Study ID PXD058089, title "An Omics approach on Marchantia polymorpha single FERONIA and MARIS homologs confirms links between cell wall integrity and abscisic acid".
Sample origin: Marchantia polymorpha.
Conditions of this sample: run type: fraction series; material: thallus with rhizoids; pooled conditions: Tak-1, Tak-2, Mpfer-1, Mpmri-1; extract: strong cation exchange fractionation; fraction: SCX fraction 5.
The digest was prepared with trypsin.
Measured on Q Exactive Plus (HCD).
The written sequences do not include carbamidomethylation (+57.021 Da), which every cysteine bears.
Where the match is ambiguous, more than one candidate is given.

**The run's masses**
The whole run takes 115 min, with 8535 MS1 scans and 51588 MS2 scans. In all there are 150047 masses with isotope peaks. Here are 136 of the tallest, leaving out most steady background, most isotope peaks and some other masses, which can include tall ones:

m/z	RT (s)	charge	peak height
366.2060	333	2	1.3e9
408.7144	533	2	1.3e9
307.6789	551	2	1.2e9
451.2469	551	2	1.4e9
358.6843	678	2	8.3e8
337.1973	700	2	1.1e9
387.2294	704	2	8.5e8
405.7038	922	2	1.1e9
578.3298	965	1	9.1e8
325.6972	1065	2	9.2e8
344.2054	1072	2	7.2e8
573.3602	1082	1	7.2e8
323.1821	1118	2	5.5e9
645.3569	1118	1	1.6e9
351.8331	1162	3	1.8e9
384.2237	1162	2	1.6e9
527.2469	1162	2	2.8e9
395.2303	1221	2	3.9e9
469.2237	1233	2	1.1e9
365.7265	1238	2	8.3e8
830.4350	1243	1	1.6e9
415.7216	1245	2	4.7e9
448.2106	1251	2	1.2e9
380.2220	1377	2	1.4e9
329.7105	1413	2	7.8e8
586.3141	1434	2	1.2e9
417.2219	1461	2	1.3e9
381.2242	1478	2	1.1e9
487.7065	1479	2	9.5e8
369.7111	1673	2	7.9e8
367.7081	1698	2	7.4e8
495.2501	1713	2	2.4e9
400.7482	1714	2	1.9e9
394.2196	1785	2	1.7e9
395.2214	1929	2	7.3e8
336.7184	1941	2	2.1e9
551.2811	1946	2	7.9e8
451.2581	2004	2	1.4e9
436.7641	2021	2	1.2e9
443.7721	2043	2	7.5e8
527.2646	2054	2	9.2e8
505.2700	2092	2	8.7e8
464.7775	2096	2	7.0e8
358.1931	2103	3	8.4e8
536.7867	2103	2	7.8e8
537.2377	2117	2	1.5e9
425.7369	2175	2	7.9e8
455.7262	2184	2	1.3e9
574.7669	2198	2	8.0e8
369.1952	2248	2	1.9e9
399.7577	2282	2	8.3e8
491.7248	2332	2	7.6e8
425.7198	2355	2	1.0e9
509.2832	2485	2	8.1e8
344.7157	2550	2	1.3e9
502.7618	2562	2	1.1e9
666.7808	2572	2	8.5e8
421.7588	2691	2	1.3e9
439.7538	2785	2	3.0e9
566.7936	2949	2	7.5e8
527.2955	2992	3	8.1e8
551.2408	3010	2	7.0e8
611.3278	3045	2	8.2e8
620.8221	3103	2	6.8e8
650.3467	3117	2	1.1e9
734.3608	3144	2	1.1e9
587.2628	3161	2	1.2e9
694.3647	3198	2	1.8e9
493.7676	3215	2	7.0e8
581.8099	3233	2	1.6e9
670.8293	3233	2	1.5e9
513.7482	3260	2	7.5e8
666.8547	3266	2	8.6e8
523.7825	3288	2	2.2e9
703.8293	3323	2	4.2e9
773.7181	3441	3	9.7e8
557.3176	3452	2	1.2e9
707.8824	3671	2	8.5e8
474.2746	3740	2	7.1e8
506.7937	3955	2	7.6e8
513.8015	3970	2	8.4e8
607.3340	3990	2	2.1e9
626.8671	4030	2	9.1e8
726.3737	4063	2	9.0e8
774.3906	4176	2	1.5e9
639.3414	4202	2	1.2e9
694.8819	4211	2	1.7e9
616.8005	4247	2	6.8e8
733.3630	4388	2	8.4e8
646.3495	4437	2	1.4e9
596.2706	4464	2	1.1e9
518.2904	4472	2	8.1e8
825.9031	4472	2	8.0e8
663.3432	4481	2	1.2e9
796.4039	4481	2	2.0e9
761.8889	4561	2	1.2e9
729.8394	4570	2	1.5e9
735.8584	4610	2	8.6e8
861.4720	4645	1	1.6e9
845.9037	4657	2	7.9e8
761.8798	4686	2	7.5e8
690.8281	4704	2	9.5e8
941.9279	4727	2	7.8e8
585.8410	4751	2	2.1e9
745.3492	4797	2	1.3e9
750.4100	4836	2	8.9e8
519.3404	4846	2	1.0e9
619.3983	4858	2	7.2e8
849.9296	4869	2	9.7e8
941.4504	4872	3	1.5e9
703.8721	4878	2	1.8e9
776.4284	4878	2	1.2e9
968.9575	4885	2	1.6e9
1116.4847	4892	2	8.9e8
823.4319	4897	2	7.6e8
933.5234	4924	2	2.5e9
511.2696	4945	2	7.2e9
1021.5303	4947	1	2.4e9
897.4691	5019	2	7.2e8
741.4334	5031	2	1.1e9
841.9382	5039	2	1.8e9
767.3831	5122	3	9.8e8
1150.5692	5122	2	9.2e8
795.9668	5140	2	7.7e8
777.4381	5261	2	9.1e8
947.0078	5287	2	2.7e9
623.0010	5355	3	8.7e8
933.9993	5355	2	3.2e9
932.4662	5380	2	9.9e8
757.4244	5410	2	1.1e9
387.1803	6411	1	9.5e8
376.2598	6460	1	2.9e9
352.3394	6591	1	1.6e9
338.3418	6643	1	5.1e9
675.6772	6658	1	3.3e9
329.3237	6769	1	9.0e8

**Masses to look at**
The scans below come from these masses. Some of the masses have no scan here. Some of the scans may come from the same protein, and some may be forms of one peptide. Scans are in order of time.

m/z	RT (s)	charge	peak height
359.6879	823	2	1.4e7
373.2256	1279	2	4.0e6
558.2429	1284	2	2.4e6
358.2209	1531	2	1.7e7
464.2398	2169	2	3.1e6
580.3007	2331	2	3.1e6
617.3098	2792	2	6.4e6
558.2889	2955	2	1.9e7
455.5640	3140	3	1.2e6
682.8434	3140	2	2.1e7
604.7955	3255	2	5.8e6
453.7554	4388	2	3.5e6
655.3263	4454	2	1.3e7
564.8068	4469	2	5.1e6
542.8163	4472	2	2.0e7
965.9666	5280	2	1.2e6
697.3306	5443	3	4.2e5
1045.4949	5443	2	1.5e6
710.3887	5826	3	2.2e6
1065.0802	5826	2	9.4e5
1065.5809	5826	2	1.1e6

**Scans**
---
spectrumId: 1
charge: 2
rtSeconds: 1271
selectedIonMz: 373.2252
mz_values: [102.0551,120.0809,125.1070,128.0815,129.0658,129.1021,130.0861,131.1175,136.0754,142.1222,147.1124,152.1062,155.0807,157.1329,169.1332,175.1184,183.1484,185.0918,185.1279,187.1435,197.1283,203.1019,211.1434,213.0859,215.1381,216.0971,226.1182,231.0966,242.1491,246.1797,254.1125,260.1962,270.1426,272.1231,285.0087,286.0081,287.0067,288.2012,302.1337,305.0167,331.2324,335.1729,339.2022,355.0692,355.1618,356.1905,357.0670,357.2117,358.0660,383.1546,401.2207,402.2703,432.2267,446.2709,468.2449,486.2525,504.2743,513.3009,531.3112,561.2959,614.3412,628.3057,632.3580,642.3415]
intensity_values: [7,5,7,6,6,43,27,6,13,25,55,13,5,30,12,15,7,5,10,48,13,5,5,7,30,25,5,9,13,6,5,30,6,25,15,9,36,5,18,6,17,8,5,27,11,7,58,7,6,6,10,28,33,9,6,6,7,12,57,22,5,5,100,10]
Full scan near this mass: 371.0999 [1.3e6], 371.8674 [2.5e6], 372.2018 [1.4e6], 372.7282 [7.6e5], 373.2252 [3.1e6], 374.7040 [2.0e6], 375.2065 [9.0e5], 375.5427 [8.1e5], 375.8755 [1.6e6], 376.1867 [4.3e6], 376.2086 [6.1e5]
Best match: LTEAAIK - 60%; alternatively LTEAALK - 35%
These differ only by I and L, which have the same mass.
Fragment matches, taking the likeliest candidate: y1+ = 147.1124, y2+ = 260.1962, y3+ = 331.2324, y4+ = 402.2703, y5+ = 531.3112, y6+ = 632.3580, b2+ = 215.1381, b5+ = 486.2525, y1-H2O+ = 129.1021, y1-NH3+ = 130.0861, y5-H2O+ = 513.3009, b2-H2O+ = 197.1283, b5-H2O+ = 468.2449, a2+ = 187.1435, internal-AI-CO = 157.1329, internal-AI = 185.1279, internal-TE-CO = 203.1019, internal-TE-H2O = 213.0859, internal-TE = 231.0966, internal-EAA-H2O = 254.1125, internal-EAA = 272.1231, internal-TEA = 302.1337, imm(E) = 102.0551

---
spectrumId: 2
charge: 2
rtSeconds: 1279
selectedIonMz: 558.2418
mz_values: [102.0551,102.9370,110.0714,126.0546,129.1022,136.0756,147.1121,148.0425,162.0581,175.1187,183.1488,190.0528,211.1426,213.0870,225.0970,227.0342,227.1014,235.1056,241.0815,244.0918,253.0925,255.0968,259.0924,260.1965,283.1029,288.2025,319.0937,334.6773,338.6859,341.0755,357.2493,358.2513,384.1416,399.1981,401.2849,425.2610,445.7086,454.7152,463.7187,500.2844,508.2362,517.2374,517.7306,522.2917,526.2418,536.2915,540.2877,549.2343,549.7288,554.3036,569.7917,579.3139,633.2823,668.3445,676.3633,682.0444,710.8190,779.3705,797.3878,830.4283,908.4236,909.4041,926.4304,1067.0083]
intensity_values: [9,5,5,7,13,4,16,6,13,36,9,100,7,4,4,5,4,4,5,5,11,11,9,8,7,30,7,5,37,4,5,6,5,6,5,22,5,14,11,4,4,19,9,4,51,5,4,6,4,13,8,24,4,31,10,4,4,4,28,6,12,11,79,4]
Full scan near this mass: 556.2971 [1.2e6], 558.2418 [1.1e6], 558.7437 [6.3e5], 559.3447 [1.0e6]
Best match: [+42.0106]-M[+15.9949]EENEHLR - 99%
Fragment matches: y1+ = 175.1187, y2+ = 288.2025, y3+ = 425.2610, y4+ = 554.3036, y5+ = 668.3445, y5++ = 334.6773, y6+ = 797.3878, y6++ = 399.1981, y7+ = 926.4304, y7++ = 463.7187, b1+ = 190.0528, b2+ = 319.0937, y4-H2O+ = 536.2915, y6-H2O+ = 779.3705, y7-H2O+ = 908.4236, y7-NH3+ = 909.4041, y7-H2O++ = 454.7152, b2-CH4SO+ = 255.0968, b3-CH4SO+ = 384.1416, a1+ = 162.0581, parent-CH4SO++ = 526.2418, parent-H2O++ = 549.2343, parent-NH3++ = 549.7288, internal-EE-H2O = 241.0815, internal-EN = 244.0918, internal-EE = 259.0924, imm(E) = 102.0551, imm(H) = 110.0714

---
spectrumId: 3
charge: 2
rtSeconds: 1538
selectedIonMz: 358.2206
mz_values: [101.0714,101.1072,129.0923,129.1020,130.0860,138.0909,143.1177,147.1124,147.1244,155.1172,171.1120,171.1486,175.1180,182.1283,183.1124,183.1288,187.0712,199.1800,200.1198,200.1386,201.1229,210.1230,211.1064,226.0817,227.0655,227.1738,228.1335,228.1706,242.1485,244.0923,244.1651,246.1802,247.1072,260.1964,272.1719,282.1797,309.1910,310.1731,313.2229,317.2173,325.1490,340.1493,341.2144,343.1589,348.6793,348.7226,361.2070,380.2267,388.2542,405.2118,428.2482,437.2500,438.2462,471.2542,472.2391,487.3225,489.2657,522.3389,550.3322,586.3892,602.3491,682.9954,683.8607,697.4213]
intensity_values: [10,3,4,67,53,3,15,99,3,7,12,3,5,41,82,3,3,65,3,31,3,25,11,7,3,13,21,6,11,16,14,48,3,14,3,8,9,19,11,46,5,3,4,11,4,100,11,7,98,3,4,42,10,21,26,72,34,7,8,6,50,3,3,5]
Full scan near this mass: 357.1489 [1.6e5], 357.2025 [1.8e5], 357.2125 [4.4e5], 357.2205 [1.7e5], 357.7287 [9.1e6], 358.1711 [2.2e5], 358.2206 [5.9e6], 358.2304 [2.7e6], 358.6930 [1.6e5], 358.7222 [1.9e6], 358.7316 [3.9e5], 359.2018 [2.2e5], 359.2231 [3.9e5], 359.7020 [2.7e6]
Best match: LIGDGLK - 65%; alternatively ILAGVDK - 10%; alternatively LLDAGVK - 5%
The evidence is split between these peptides.
Fragment matches, taking the likeliest candidate: y1+ = 147.1124, y2+ = 260.1964, y3+ = 317.2173, y5+ = 489.2657, y6+ = 602.3491, b2+ = 227.1738, y1-H2O+ = 129.1020, y1-NH3+ = 130.0860, y5-H2O+ = 471.2542, y5-NH3+ = 472.2391, a2+ = 199.1800, internal-IGDG = 343.1589, imm(K) = 101.1072

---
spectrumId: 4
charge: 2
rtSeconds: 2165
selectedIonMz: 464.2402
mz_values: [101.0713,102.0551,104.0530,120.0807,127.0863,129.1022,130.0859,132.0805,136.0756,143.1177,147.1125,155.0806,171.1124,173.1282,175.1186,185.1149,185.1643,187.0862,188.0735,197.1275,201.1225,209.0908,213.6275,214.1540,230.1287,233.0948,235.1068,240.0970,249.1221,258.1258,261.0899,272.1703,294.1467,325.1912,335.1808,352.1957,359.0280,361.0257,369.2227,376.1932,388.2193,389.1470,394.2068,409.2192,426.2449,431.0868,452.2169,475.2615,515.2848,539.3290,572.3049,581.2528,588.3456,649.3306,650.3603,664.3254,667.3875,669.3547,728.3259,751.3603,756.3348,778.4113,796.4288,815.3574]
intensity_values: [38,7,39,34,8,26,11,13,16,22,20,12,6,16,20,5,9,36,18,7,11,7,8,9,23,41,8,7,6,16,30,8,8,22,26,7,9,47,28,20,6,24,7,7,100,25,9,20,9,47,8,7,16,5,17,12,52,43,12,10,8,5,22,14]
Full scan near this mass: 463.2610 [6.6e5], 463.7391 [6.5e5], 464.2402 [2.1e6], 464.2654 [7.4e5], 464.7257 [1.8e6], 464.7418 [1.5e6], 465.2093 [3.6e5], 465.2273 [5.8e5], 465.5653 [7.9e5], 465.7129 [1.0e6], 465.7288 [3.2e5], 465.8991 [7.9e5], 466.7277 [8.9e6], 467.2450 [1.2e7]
Best match: MEQLGPPR - 99%
Fragment matches: y1+ = 175.1186, y2+ = 272.1703, y3+ = 369.2227, y4+ = 426.2449, y4++ = 213.6275, y5+ = 539.3290, y6+ = 667.3875, y7+ = 796.4288, b2+ = 261.0899, b3+ = 389.1470, y3-NH3+ = 352.1957, y4-NH3+ = 409.2192, y6-NH3+ = 650.3603, y7-H2O+ = 778.4113, a2+ = 233.0948, imm(Q) = 101.0713, imm(E) = 102.0551, imm(M) = 104.0530

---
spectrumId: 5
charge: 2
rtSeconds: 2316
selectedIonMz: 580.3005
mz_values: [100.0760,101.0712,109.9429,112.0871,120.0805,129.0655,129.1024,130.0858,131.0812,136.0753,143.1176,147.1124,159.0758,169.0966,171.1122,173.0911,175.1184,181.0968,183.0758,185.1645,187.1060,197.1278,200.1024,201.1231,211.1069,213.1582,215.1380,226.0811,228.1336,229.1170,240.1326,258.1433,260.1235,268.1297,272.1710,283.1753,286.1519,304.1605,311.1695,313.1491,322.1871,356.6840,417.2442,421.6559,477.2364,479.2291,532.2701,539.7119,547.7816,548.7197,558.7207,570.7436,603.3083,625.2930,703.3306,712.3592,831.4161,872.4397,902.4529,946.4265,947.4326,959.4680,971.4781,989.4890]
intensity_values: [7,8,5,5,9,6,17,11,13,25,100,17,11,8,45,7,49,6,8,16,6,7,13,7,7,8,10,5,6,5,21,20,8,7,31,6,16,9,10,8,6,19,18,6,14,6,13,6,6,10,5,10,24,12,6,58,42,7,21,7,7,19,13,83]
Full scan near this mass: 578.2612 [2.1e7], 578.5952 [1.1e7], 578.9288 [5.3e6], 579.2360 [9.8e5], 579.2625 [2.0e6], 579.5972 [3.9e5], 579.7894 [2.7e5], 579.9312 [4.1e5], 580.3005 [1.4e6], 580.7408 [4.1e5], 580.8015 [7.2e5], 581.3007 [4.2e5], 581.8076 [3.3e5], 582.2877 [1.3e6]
Best match: no confident match

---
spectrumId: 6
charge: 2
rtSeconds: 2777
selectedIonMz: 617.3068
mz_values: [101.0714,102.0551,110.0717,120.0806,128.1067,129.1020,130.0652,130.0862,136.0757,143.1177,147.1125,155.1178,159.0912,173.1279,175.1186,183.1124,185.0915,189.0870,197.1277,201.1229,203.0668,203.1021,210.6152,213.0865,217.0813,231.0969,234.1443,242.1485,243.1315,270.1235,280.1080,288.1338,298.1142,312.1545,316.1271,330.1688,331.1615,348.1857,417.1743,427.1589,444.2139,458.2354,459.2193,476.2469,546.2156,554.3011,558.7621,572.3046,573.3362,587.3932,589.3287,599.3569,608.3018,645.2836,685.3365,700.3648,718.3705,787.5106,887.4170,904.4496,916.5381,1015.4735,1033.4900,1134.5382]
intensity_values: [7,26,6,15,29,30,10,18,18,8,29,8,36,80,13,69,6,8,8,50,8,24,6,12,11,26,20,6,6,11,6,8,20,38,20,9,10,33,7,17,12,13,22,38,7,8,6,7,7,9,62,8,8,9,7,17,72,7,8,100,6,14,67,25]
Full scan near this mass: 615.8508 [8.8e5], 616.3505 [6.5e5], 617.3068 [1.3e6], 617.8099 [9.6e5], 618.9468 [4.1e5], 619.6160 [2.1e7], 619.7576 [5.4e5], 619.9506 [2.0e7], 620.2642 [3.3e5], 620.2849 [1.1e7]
Best match: VTEWELQNSK - 99%
Fragment matches: y1+ = 147.1125, y2+ = 234.1443, y3+ = 348.1857, y4+ = 476.2469, y5+ = 589.3287, y6+ = 718.3705, y7+ = 904.4496, y8+ = 1033.4900, y9+ = 1134.5382, b2+ = 201.1229, b3+ = 330.1688, b5+ = 645.2836, y1-H2O+ = 129.1020, y1-NH3+ = 130.0862, y3-NH3+ = 331.1615, y4-H2O+ = 458.2354, y4-NH3+ = 459.2193, y5-NH3+ = 572.3046, y6-H2O+ = 700.3648, y7-NH3+ = 887.4170, y7-NH3++ = 444.2139, y8-H2O+ = 1015.4735, y9-H2O++ = 558.7621, b2-H2O+ = 183.1124, b3-H2O+ = 312.1545, a2+ = 173.1279, parent-H2O++ = 608.3018, internal-TE-CO = 203.1021, internal-TE-H2O = 213.0865, internal-TE = 231.0969, internal-LQ = 242.1485, internal-EL = 243.1315, internal-EW-CO = 288.1338, internal-EW = 316.1271, internal-TEW = 417.1743, internal-TEWE = 546.2156, imm(Q) = 101.0714, imm(E) = 102.0551, imm(W) = 159.0912

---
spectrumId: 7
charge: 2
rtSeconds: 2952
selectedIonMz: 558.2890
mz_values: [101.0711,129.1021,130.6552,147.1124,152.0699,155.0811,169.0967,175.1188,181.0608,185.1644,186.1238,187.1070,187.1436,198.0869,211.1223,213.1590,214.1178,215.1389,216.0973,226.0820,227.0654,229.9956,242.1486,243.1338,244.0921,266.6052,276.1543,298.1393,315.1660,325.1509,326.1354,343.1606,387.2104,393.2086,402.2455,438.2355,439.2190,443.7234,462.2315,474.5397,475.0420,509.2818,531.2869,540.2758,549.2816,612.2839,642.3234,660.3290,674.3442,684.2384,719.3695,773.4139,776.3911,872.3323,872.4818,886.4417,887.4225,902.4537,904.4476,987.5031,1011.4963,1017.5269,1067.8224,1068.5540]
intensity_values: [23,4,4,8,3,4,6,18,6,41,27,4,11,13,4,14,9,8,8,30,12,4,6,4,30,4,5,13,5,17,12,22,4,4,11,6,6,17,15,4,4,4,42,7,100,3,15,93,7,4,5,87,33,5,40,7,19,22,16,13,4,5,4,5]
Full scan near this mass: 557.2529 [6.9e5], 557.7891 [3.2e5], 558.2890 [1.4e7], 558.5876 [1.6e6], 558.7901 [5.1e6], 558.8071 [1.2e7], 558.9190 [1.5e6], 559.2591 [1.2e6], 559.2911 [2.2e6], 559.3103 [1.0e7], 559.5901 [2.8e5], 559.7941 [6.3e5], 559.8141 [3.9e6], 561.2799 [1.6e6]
Best match: QDVLEENIR - 99%
Fragment matches: y1+ = 175.1188, y3+ = 402.2455, y4+ = 531.2869, y5+ = 660.3290, y6+ = 773.4139, y6++ = 387.2104, y7+ = 872.4818, y8+ = 987.5031, b2+ = 244.0921, b3+ = 343.1606, y5-H2O+ = 642.3234, b2-H2O+ = 226.0820, b2-NH3+ = 227.0654, b3-H2O+ = 325.1509, b3-NH3+ = 326.1354, b4-H2O+ = 438.2355, b4-NH3+ = 439.2190, a1+ = 101.0711, a2+ = 216.0973, a3+ = 315.1660, parent-H2O++ = 549.2816, internal-VL-CO = 185.1644, internal-VL = 213.1590, internal-LE-CO = 215.1389, internal-LE = 243.1338

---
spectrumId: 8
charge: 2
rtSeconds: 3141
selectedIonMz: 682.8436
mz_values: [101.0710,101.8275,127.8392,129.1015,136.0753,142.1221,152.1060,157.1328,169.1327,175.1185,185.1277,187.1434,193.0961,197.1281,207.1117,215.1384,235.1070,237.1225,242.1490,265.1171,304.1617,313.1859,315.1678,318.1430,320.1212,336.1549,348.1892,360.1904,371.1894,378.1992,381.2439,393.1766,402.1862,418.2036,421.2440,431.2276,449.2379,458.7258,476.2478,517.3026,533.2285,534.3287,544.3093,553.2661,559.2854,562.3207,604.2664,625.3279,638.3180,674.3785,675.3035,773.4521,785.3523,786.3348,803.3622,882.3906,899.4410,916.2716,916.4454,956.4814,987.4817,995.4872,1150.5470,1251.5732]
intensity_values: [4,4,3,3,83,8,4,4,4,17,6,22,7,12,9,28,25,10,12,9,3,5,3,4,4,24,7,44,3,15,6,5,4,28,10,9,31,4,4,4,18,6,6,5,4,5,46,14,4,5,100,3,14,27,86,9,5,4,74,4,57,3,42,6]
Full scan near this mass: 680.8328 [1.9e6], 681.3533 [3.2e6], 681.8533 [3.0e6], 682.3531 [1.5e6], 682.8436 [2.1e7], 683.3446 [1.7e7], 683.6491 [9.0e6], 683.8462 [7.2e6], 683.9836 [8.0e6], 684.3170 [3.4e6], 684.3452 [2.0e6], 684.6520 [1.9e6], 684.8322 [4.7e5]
Best match: LTYALQAADNER - 99%
Fragment matches: y1+ = 175.1185, y2+ = 304.1617, y3+ = 418.2036, y4+ = 533.2285, y5+ = 604.2664, y6+ = 675.3035, y7+ = 803.3622, y7++ = 402.1862, y8+ = 916.4454, y8++ = 458.7258, y9+ = 987.4817, y10+ = 1150.5470, b2+ = 215.1384, b3+ = 378.1992, b4+ = 449.2379, b5+ = 562.3207, y7-H2O+ = 785.3523, y7-NH3+ = 786.3348, y7-H2O++ = 393.1766, b2-H2O+ = 197.1281, b3-H2O+ = 360.1904, b4-H2O+ = 431.2276, b5-H2O+ = 544.3093, a2+ = 187.1434, a4+ = 421.2440, a5+ = 534.3287, internal-AL-CO = 157.1328, internal-AL = 185.1277, internal-YA-CO = 207.1117, internal-YA = 235.1070, internal-TY-CO = 237.1225, internal-LQ = 242.1490, internal-TY = 265.1171, internal-ALQ = 313.1859, internal-TYA-H2O = 318.1430, internal-TYA = 336.1549, internal-YAL = 348.1892, internal-YALQ = 476.2478, imm(Q) = 101.0710, imm(Y) = 136.0753

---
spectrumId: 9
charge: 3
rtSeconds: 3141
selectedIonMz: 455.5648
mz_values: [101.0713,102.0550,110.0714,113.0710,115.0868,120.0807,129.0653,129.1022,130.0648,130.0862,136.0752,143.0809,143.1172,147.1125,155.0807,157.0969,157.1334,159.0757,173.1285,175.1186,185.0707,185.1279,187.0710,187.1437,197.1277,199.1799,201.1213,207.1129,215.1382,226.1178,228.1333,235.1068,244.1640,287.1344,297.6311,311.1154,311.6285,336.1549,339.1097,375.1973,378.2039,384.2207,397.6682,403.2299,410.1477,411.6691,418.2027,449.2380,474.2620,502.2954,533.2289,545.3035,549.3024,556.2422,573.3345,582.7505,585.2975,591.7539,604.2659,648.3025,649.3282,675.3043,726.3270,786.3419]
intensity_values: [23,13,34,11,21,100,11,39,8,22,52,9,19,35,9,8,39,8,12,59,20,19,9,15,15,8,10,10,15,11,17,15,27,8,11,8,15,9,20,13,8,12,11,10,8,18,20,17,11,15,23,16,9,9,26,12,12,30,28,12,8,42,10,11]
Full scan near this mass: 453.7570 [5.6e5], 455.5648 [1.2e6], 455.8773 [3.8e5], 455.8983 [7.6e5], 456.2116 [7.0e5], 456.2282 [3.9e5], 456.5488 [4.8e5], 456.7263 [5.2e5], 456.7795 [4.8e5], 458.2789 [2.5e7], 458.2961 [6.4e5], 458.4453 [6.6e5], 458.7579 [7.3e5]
The same neutral mass as scan 8, at another charge and at about the same time. Shared peaks include scan 8's b2+, b3+, b4+, y1+, y3+, y4+, y5+ and y6+.
Best match: LTYALQAADNER - 99%
Fragment matches: y1+ = 175.1186, y3+ = 418.2027, y4+ = 533.2289, y5+ = 604.2659, y6+ = 675.3043, b2+ = 215.1382, b3+ = 378.2039, b4+ = 449.2380, y2-NH3+ = 287.1344, y7-NH3+ = 786.3419, b2-H2O+ = 197.1277, a2+ = 187.1437, internal-TYA = 336.1549, internal-ALQA = 384.2207, imm(Q) = 101.0713, imm(E) = 102.0550, imm(Y) = 136.0752

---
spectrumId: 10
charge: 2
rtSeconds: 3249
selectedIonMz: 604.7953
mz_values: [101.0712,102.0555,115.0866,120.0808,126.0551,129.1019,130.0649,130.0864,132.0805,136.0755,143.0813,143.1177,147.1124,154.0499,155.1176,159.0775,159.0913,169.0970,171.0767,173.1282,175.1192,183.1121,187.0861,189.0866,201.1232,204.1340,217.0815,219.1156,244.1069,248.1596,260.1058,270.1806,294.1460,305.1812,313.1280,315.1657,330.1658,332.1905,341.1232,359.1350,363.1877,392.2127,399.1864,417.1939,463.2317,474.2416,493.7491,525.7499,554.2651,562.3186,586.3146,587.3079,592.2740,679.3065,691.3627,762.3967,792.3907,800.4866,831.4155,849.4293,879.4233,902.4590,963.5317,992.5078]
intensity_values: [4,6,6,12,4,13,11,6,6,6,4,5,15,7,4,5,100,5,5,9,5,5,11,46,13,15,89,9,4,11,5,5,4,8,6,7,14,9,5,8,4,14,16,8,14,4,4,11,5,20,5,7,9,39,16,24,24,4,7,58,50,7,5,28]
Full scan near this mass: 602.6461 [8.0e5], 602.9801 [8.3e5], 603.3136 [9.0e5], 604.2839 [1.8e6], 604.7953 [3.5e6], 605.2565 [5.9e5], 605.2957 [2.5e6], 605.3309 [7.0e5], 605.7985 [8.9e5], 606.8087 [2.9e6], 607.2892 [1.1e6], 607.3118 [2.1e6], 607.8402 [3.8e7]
Best match: SELSLSEMQGK - 99%
Fragment matches: y1+ = 147.1124, y2+ = 204.1340, y3+ = 332.1905, y4+ = 463.2317, y5+ = 592.2740, y6+ = 679.3065, y7+ = 792.3907, y8+ = 879.4233, y9+ = 992.5078, b2+ = 217.0815, b3+ = 330.1658, b4+ = 417.1939, y1-H2O+ = 129.1019, y1-NH3+ = 130.0864, y3-NH3+ = 315.1657, b4-H2O+ = 399.1864, a2+ = 189.0866, internal-LS-CO = 173.1282, internal-LS-H2O = 183.1121, internal-LS = 201.1232, internal-MQ = 260.1058, imm(Q) = 101.0712, imm(E) = 102.0555

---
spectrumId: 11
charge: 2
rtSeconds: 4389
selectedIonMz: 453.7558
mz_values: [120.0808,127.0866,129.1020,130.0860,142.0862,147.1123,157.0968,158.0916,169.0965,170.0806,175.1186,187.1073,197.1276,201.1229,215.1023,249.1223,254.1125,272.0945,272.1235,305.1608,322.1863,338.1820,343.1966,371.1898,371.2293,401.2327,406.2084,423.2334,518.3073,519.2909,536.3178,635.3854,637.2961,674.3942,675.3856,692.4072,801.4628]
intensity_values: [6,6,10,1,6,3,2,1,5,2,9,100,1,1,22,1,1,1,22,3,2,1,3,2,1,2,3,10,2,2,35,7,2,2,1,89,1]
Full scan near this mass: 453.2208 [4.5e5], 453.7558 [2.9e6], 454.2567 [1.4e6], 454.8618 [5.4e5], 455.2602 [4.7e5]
Best match: DVGVLTFR - 99%
Fragment matches: y1+ = 175.1186, y2+ = 322.1863, y3+ = 423.2334, y4+ = 536.3178, y5+ = 635.3854, y6+ = 692.4072, b2+ = 215.1023, b3+ = 272.1235, b4+ = 371.1898, y1-NH3+ = 158.0916, y2-NH3+ = 305.1608, y3-NH3+ = 406.2084, y4-H2O+ = 518.3073, y4-NH3+ = 519.2909, y6-H2O+ = 674.3942, y6-NH3+ = 675.3856, b3-H2O+ = 254.1125, a2+ = 187.1073, a4+ = 343.1966, internal-VG-CO = 129.1020, internal-VG = 157.0968, internal-TF = 249.1223, internal-GVLT = 371.2293, imm(F) = 120.0808

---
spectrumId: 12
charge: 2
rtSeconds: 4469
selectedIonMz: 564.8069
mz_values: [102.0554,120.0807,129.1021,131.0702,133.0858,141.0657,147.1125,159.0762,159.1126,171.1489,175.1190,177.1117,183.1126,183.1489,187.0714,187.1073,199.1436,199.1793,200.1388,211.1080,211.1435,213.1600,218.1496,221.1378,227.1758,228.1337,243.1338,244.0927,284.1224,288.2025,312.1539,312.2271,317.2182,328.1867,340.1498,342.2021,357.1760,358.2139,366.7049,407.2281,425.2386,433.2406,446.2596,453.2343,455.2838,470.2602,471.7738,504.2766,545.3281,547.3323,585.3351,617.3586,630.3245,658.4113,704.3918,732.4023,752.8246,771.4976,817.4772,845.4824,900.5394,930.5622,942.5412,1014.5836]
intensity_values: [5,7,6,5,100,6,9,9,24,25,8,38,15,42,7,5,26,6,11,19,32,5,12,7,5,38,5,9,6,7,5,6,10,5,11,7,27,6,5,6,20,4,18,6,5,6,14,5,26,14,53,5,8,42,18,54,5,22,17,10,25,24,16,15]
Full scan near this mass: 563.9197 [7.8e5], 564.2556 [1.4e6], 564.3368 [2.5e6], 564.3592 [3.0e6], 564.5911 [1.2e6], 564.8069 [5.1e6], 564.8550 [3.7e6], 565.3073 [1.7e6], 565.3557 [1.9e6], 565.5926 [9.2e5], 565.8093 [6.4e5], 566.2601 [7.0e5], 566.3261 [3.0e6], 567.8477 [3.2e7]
Best match: GEPIFPAELR - 99%
Fragment matches: y1+ = 175.1190, y2+ = 288.2025, y5+ = 585.3351, y6+ = 732.4023, y6++ = 366.7049, y7+ = 845.4824, y8+ = 942.5412, y8++ = 471.7738, b2+ = 187.0714, b3+ = 284.1224, a2+ = 159.0762, imm(E) = 102.0554, imm(F) = 120.0807
Another precursor seems to contribute: LNELLVEVAK, charge 2, m/z 564.34; its peaks: y1+ = 147.1125, y2+ = 218.1496, b2+ = 228.1337, y3+ = 317.2182, b3+ = 357.1760, y4+ = 446.2596, b4+ = 470.2602, y5+ = 545.3281, y6+ = 658.4113, y7+ = 771.4976, y8+ = 900.5394, y9+ = 1014.5836

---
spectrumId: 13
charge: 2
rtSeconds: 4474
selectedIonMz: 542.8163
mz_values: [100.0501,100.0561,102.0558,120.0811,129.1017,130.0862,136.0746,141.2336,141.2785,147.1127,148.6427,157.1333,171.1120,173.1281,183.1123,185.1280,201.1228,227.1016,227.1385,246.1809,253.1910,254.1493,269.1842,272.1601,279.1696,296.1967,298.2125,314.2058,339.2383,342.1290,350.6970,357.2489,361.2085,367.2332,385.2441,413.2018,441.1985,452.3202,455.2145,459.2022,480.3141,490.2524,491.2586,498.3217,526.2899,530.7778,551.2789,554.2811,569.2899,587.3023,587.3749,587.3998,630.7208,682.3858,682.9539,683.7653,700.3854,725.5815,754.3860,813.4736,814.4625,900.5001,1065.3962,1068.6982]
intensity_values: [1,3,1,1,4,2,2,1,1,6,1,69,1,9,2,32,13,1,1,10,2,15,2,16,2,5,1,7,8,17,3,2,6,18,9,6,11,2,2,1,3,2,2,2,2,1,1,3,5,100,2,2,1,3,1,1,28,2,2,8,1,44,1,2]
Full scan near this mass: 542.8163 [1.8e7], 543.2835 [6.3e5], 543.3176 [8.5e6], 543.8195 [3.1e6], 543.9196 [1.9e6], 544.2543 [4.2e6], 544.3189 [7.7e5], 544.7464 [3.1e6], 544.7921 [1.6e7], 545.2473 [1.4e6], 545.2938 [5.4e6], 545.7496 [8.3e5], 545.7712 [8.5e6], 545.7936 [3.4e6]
Best match: ALSLIPEDVK - 99%
Fragment matches: y1+ = 147.1127, y2+ = 246.1809, y3+ = 361.2085, y4+ = 490.2524, y5+ = 587.3023, y6+ = 700.3854, y6++ = 350.6970, y7+ = 813.4736, y8+ = 900.5001, b2+ = 185.1280, b3+ = 272.1601, b4+ = 385.2441, y1-H2O+ = 129.1017, y1-NH3+ = 130.0862, y5-H2O+ = 569.2899, b3-H2O+ = 254.1493, b4-H2O+ = 367.2332, b5-H2O+ = 480.3141, a2+ = 157.1333, a4+ = 357.2489, internal-LS-CO = 173.1281, internal-LS-H2O = 183.1123, internal-LS = 201.1228, internal-PE = 227.1016, internal-LSL-H2O = 296.1967, internal-LSL = 314.2058, internal-PED = 342.1290, internal-PEDV = 441.1985, internal-IPED = 455.2145, imm(E) = 102.0558

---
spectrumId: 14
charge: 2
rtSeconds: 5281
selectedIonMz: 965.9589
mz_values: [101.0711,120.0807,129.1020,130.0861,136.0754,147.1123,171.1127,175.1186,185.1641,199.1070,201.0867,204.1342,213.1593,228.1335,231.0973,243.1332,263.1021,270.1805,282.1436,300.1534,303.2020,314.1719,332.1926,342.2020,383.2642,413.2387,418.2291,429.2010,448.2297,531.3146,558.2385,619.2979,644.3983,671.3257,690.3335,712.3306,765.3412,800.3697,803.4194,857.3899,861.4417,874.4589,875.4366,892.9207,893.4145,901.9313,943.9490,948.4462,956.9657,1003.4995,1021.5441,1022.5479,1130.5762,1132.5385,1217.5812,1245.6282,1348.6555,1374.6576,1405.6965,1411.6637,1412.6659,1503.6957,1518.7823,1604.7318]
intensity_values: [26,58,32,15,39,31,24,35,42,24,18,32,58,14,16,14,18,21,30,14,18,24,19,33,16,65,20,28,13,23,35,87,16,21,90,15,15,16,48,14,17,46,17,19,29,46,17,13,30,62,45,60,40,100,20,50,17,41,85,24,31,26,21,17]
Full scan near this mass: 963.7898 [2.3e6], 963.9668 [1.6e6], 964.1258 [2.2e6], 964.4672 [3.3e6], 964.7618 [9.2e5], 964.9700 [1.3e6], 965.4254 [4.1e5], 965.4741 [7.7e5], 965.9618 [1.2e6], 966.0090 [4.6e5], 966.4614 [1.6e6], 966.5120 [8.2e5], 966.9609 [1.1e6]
Best match: GAPTTEEIEEALAGNLCR - 99%
Fragment matches: y1+ = 175.1186, y3+ = 448.2297, y5+ = 619.2979, y6+ = 690.3335, y7+ = 803.4194, y8+ = 874.4589, y9+ = 1003.4995, y10+ = 1132.5385, y11+ = 1245.6282, y12+ = 1374.6576, y13+ = 1503.6957, y14+ = 1604.7318, y16++ = 901.9313, y16-H2O++ = 892.9207, y16-NH3++ = 893.4145, a2+ = 101.0711, parent-H2O++ = 956.9657, internal-PTT-H2O = 282.1436, internal-PTT = 300.1534, internal-EAL = 314.1719, internal-PTTEE = 558.2385, internal-PTTEEI = 671.3257

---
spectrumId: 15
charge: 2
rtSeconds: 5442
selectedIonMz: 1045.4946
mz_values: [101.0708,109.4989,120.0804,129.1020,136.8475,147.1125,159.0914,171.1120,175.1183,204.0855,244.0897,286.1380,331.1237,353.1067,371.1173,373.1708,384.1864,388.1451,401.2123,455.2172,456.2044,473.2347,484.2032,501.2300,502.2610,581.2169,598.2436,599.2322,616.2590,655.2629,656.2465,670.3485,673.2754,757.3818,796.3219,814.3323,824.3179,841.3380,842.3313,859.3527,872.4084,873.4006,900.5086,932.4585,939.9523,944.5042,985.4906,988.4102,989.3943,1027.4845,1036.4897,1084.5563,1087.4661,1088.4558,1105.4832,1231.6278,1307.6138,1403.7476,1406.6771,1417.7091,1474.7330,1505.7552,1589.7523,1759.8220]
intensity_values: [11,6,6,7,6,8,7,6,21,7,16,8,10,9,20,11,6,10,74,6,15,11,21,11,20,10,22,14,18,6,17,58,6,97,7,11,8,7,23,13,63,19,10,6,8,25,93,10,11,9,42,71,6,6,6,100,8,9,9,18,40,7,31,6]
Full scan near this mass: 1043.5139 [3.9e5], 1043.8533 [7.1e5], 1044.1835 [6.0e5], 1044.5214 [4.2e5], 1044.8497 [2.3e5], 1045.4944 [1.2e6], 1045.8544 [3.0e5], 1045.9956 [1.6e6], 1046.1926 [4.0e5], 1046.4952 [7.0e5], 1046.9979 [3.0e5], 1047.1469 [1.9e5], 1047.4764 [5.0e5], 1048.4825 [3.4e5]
Best match: QDSGLDGWFVLDSPATPER - 99%
Fragment matches: y1+ = 175.1183, y3+ = 401.2123, y4+ = 502.2610, y6+ = 670.3485, y7+ = 757.3818, y8+ = 872.4084, y9+ = 985.4906, y10+ = 1084.5563, y11+ = 1231.6278, y12+ = 1417.7091, y13+ = 1474.7330, y14+ = 1589.7523, b2+ = 244.0897, b3+ = 331.1237, b4+ = 388.1451, b5+ = 501.2300, b6+ = 616.2590, b7+ = 673.2754, b8+ = 859.3527, b10+ = 1105.4832, y3-NH3+ = 384.1864, b4-NH3+ = 371.1173, b5-NH3+ = 484.2032, b6-H2O+ = 598.2436, b6-NH3+ = 599.2322, b7-H2O+ = 655.2629, b7-NH3+ = 656.2465, b8-H2O+ = 841.3380, b8-NH3+ = 842.3313, b9-H2O+ = 988.4102, b9-NH3+ = 989.3943, b10-NH3+ = 1088.4558, a1+ = 101.0708, a5+ = 473.2347, parent-H2O++ = 1036.4897, internal-GL = 171.1120, internal-GLD = 286.1380, internal-DSGL = 373.1708, imm(F) = 120.0804, imm(W) = 159.0914

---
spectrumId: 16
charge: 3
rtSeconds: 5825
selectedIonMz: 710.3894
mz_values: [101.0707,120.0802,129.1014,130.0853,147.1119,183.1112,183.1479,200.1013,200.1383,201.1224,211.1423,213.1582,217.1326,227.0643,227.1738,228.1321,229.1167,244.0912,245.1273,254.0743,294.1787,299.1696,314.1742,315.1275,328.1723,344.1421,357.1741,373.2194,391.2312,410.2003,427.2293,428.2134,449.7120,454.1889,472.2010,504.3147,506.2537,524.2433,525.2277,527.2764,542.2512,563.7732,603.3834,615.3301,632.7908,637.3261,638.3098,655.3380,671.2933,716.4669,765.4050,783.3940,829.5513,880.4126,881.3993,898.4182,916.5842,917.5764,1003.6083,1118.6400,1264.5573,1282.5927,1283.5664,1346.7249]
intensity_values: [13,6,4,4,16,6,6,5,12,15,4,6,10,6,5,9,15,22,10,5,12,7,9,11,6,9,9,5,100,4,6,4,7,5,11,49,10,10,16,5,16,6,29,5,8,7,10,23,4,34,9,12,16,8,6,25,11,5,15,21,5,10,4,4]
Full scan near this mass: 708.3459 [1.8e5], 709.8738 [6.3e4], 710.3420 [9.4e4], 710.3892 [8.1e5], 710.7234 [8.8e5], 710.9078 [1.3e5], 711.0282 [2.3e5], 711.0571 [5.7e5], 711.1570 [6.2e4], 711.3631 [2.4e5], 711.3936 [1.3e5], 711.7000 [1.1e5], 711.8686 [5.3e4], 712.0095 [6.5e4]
Best match: QVAQDIQDLDSSLLVLPFK - 99%
Fragment matches: y1+ = 147.1119, y2+ = 294.1787, y3+ = 391.2312, y4+ = 504.3147, y5+ = 603.3834, y6+ = 716.4669, y7+ = 829.5513, y8+ = 916.5842, y9+ = 1003.6083, y10+ = 1118.6400, b2+ = 228.1321, b3+ = 299.1696, b4+ = 427.2293, b5+ = 542.2512, b6+ = 655.3380, b7+ = 783.3940, b8+ = 898.4182, y1-H2O+ = 129.1014, y1-NH3+ = 130.0853, y3-H2O+ = 373.2194, b4-NH3+ = 410.2003, b5-H2O+ = 524.2433, b5-NH3+ = 525.2277, b6-H2O+ = 637.3261, b6-NH3+ = 638.3098, b8-H2O+ = 880.4126, b8-NH3+ = 881.3993, b12-H2O+ = 1282.5927, b12-NH3+ = 1283.5664, a1+ = 101.0707, a2+ = 200.1383, internal-SL-H2O = 183.1112, internal-LP-CO = 183.1479, internal-AQ = 200.1013, internal-SL = 201.1224, internal-LP = 211.1423, internal-LV = 213.1582, internal-PF-CO = 217.1326, internal-LL = 227.1738, internal-DI = 229.1167, internal-QD = 244.0912, internal-PF = 245.1273, internal-AQD = 315.1275, internal-DLD = 344.1421, internal-QDI = 357.1741, internal-AQDI = 428.2134, internal-DIQD = 472.2010, imm(F) = 120.0802

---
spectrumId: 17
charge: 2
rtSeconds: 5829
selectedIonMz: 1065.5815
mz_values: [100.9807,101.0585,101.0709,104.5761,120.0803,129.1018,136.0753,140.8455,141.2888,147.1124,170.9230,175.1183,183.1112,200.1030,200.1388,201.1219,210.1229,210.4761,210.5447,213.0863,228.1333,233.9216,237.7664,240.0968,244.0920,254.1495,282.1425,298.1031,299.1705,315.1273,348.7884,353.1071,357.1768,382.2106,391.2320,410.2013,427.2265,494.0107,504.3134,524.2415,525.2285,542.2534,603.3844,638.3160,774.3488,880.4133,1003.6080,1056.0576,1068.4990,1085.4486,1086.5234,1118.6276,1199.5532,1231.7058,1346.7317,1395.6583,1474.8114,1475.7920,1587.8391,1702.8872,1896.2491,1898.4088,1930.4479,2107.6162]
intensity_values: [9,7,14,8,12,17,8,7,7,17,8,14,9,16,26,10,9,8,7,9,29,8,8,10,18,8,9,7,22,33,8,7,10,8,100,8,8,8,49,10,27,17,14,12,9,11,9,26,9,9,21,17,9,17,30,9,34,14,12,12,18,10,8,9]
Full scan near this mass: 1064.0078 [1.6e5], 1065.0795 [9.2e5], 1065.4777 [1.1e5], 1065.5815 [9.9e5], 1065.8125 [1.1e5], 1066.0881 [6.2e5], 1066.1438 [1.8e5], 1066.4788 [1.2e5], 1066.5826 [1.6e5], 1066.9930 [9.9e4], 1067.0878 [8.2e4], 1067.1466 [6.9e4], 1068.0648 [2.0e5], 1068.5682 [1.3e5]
Best match: QVAQDIQDLDSSLLVLPFK as its M+1 isotope - 99%
Fragment matches: y1+ = 147.1124, y3+ = 391.2320, y4+ = 504.3134, y5+ = 603.3844, y9+ = 1003.6080, y10+ = 1118.6276, y11+ = 1231.7058, y12+ = 1346.7317, y13+ = 1474.8114, y15+ = 1702.8872, b2+ = 228.1333, b3+ = 299.1705, b4+ = 427.2265, b5+ = 542.2534, y1-H2O+ = 129.1018, b2-H2O+ = 210.1229, b3-NH3+ = 282.1425, b4-NH3+ = 410.2013, b5-H2O+ = 524.2415, b5-NH3+ = 525.2285, b6-NH3+ = 638.3160, b8-H2O+ = 880.4133, b13-H2O+ = 1395.6583, a1+ = 101.0709, a2+ = 200.1388, parent-H2O++ = 1056.0576, internal-SL-H2O = 183.1112, internal-AQ = 200.1030, internal-SL = 201.1219, internal-QD = 244.0920, internal-AQD = 315.1273, internal-QDI = 357.1768, imm(F) = 120.0803

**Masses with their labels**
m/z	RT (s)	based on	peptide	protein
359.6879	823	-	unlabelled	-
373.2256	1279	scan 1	LTEAAIK (I or L uncertain)	AIR9-like A9 domain-containing protein (A0AAF6AXQ5)
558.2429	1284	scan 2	[+42.0106]-M[+15.9949]EENEHLR	AIR9-like A9 domain-containing protein (A0AAF6AXQ5)
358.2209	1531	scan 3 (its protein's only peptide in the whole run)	LIGDGLK (uncertain)	Uncharacterized protein (A0A176W835), if the peptide is right (rests on one peptide)
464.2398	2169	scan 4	MEQLGPPR	AIR9-like A9 domain-containing protein (A0AAF6AXQ5)
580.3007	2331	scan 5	unlabelled	-
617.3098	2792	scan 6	VTEWELQNSK	AIR9-like A9 domain-containing protein (A0AAF6AXQ5)
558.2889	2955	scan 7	QDVLEENIR	AIR9-like A9 domain-containing protein (A0AAF6AXQ5)
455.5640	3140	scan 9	LTYALQAADNER	AIR9-like A9 domain-containing protein (A0AAF6AXQ5)
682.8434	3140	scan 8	LTYALQAADNER	AIR9-like A9 domain-containing protein (A0AAF6AXQ5)
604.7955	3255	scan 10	SELSLSEMQGK	AIR9-like A9 domain-containing protein (A0AAF6AXQ5)
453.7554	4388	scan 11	DVGVLTFR	AIR9-like A9 domain-containing protein (A0AAF6AXQ5)
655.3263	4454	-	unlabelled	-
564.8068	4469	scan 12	GEPIFPAELR	xanthine dehydrogenase (A0A176VEQ9)
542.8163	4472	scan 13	ALSLIPEDVK	xanthine dehydrogenase (A0A176VEQ9)
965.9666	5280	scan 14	GAPTTEEIEEALAGNLCR	xanthine dehydrogenase (A0A176VEQ9)
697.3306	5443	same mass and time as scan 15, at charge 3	QDSGLDGWFVLDSPATPER	xanthine dehydrogenase (A0A176VEQ9)
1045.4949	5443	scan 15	QDSGLDGWFVLDSPATPER	xanthine dehydrogenase (A0A176VEQ9)
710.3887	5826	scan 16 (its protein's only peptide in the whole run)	QVAQDIQDLDSSLLVLPFK	AB hydrolase-1 domain-containing protein (A0A176WU22) (rests on one peptide)
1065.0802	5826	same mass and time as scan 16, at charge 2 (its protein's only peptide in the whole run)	QVAQDIQDLDSSLLVLPFK	AB hydrolase-1 domain-containing protein (A0A176WU22) (rests on one peptide)
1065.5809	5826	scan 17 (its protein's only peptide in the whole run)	QVAQDIQDLDSSLLVLPFK as its M+1 isotope	AB hydrolase-1 domain-containing protein (A0A176WU22) (rests on one peptide)

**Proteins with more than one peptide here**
- Scans 1, 2, 4, 6, 7, 8, 9, 10 and 11: 8 peptides of AIR9-like A9 domain-containing protein (Mp_3g05520, A0AAF6AXQ5). These scans cover residues 104-111, 116-133, 320-326, 367-387, 426-436 and 786-793 of its 815 residues.
- Scans 12, 13, 14 and 15: 4 peptides of xanthine dehydrogenase (AXG93_1040s1020, A0A176VEQ9). These scans cover residues 150-167, 274-283, 552-561 and 1362-1380 of its 1404 residues.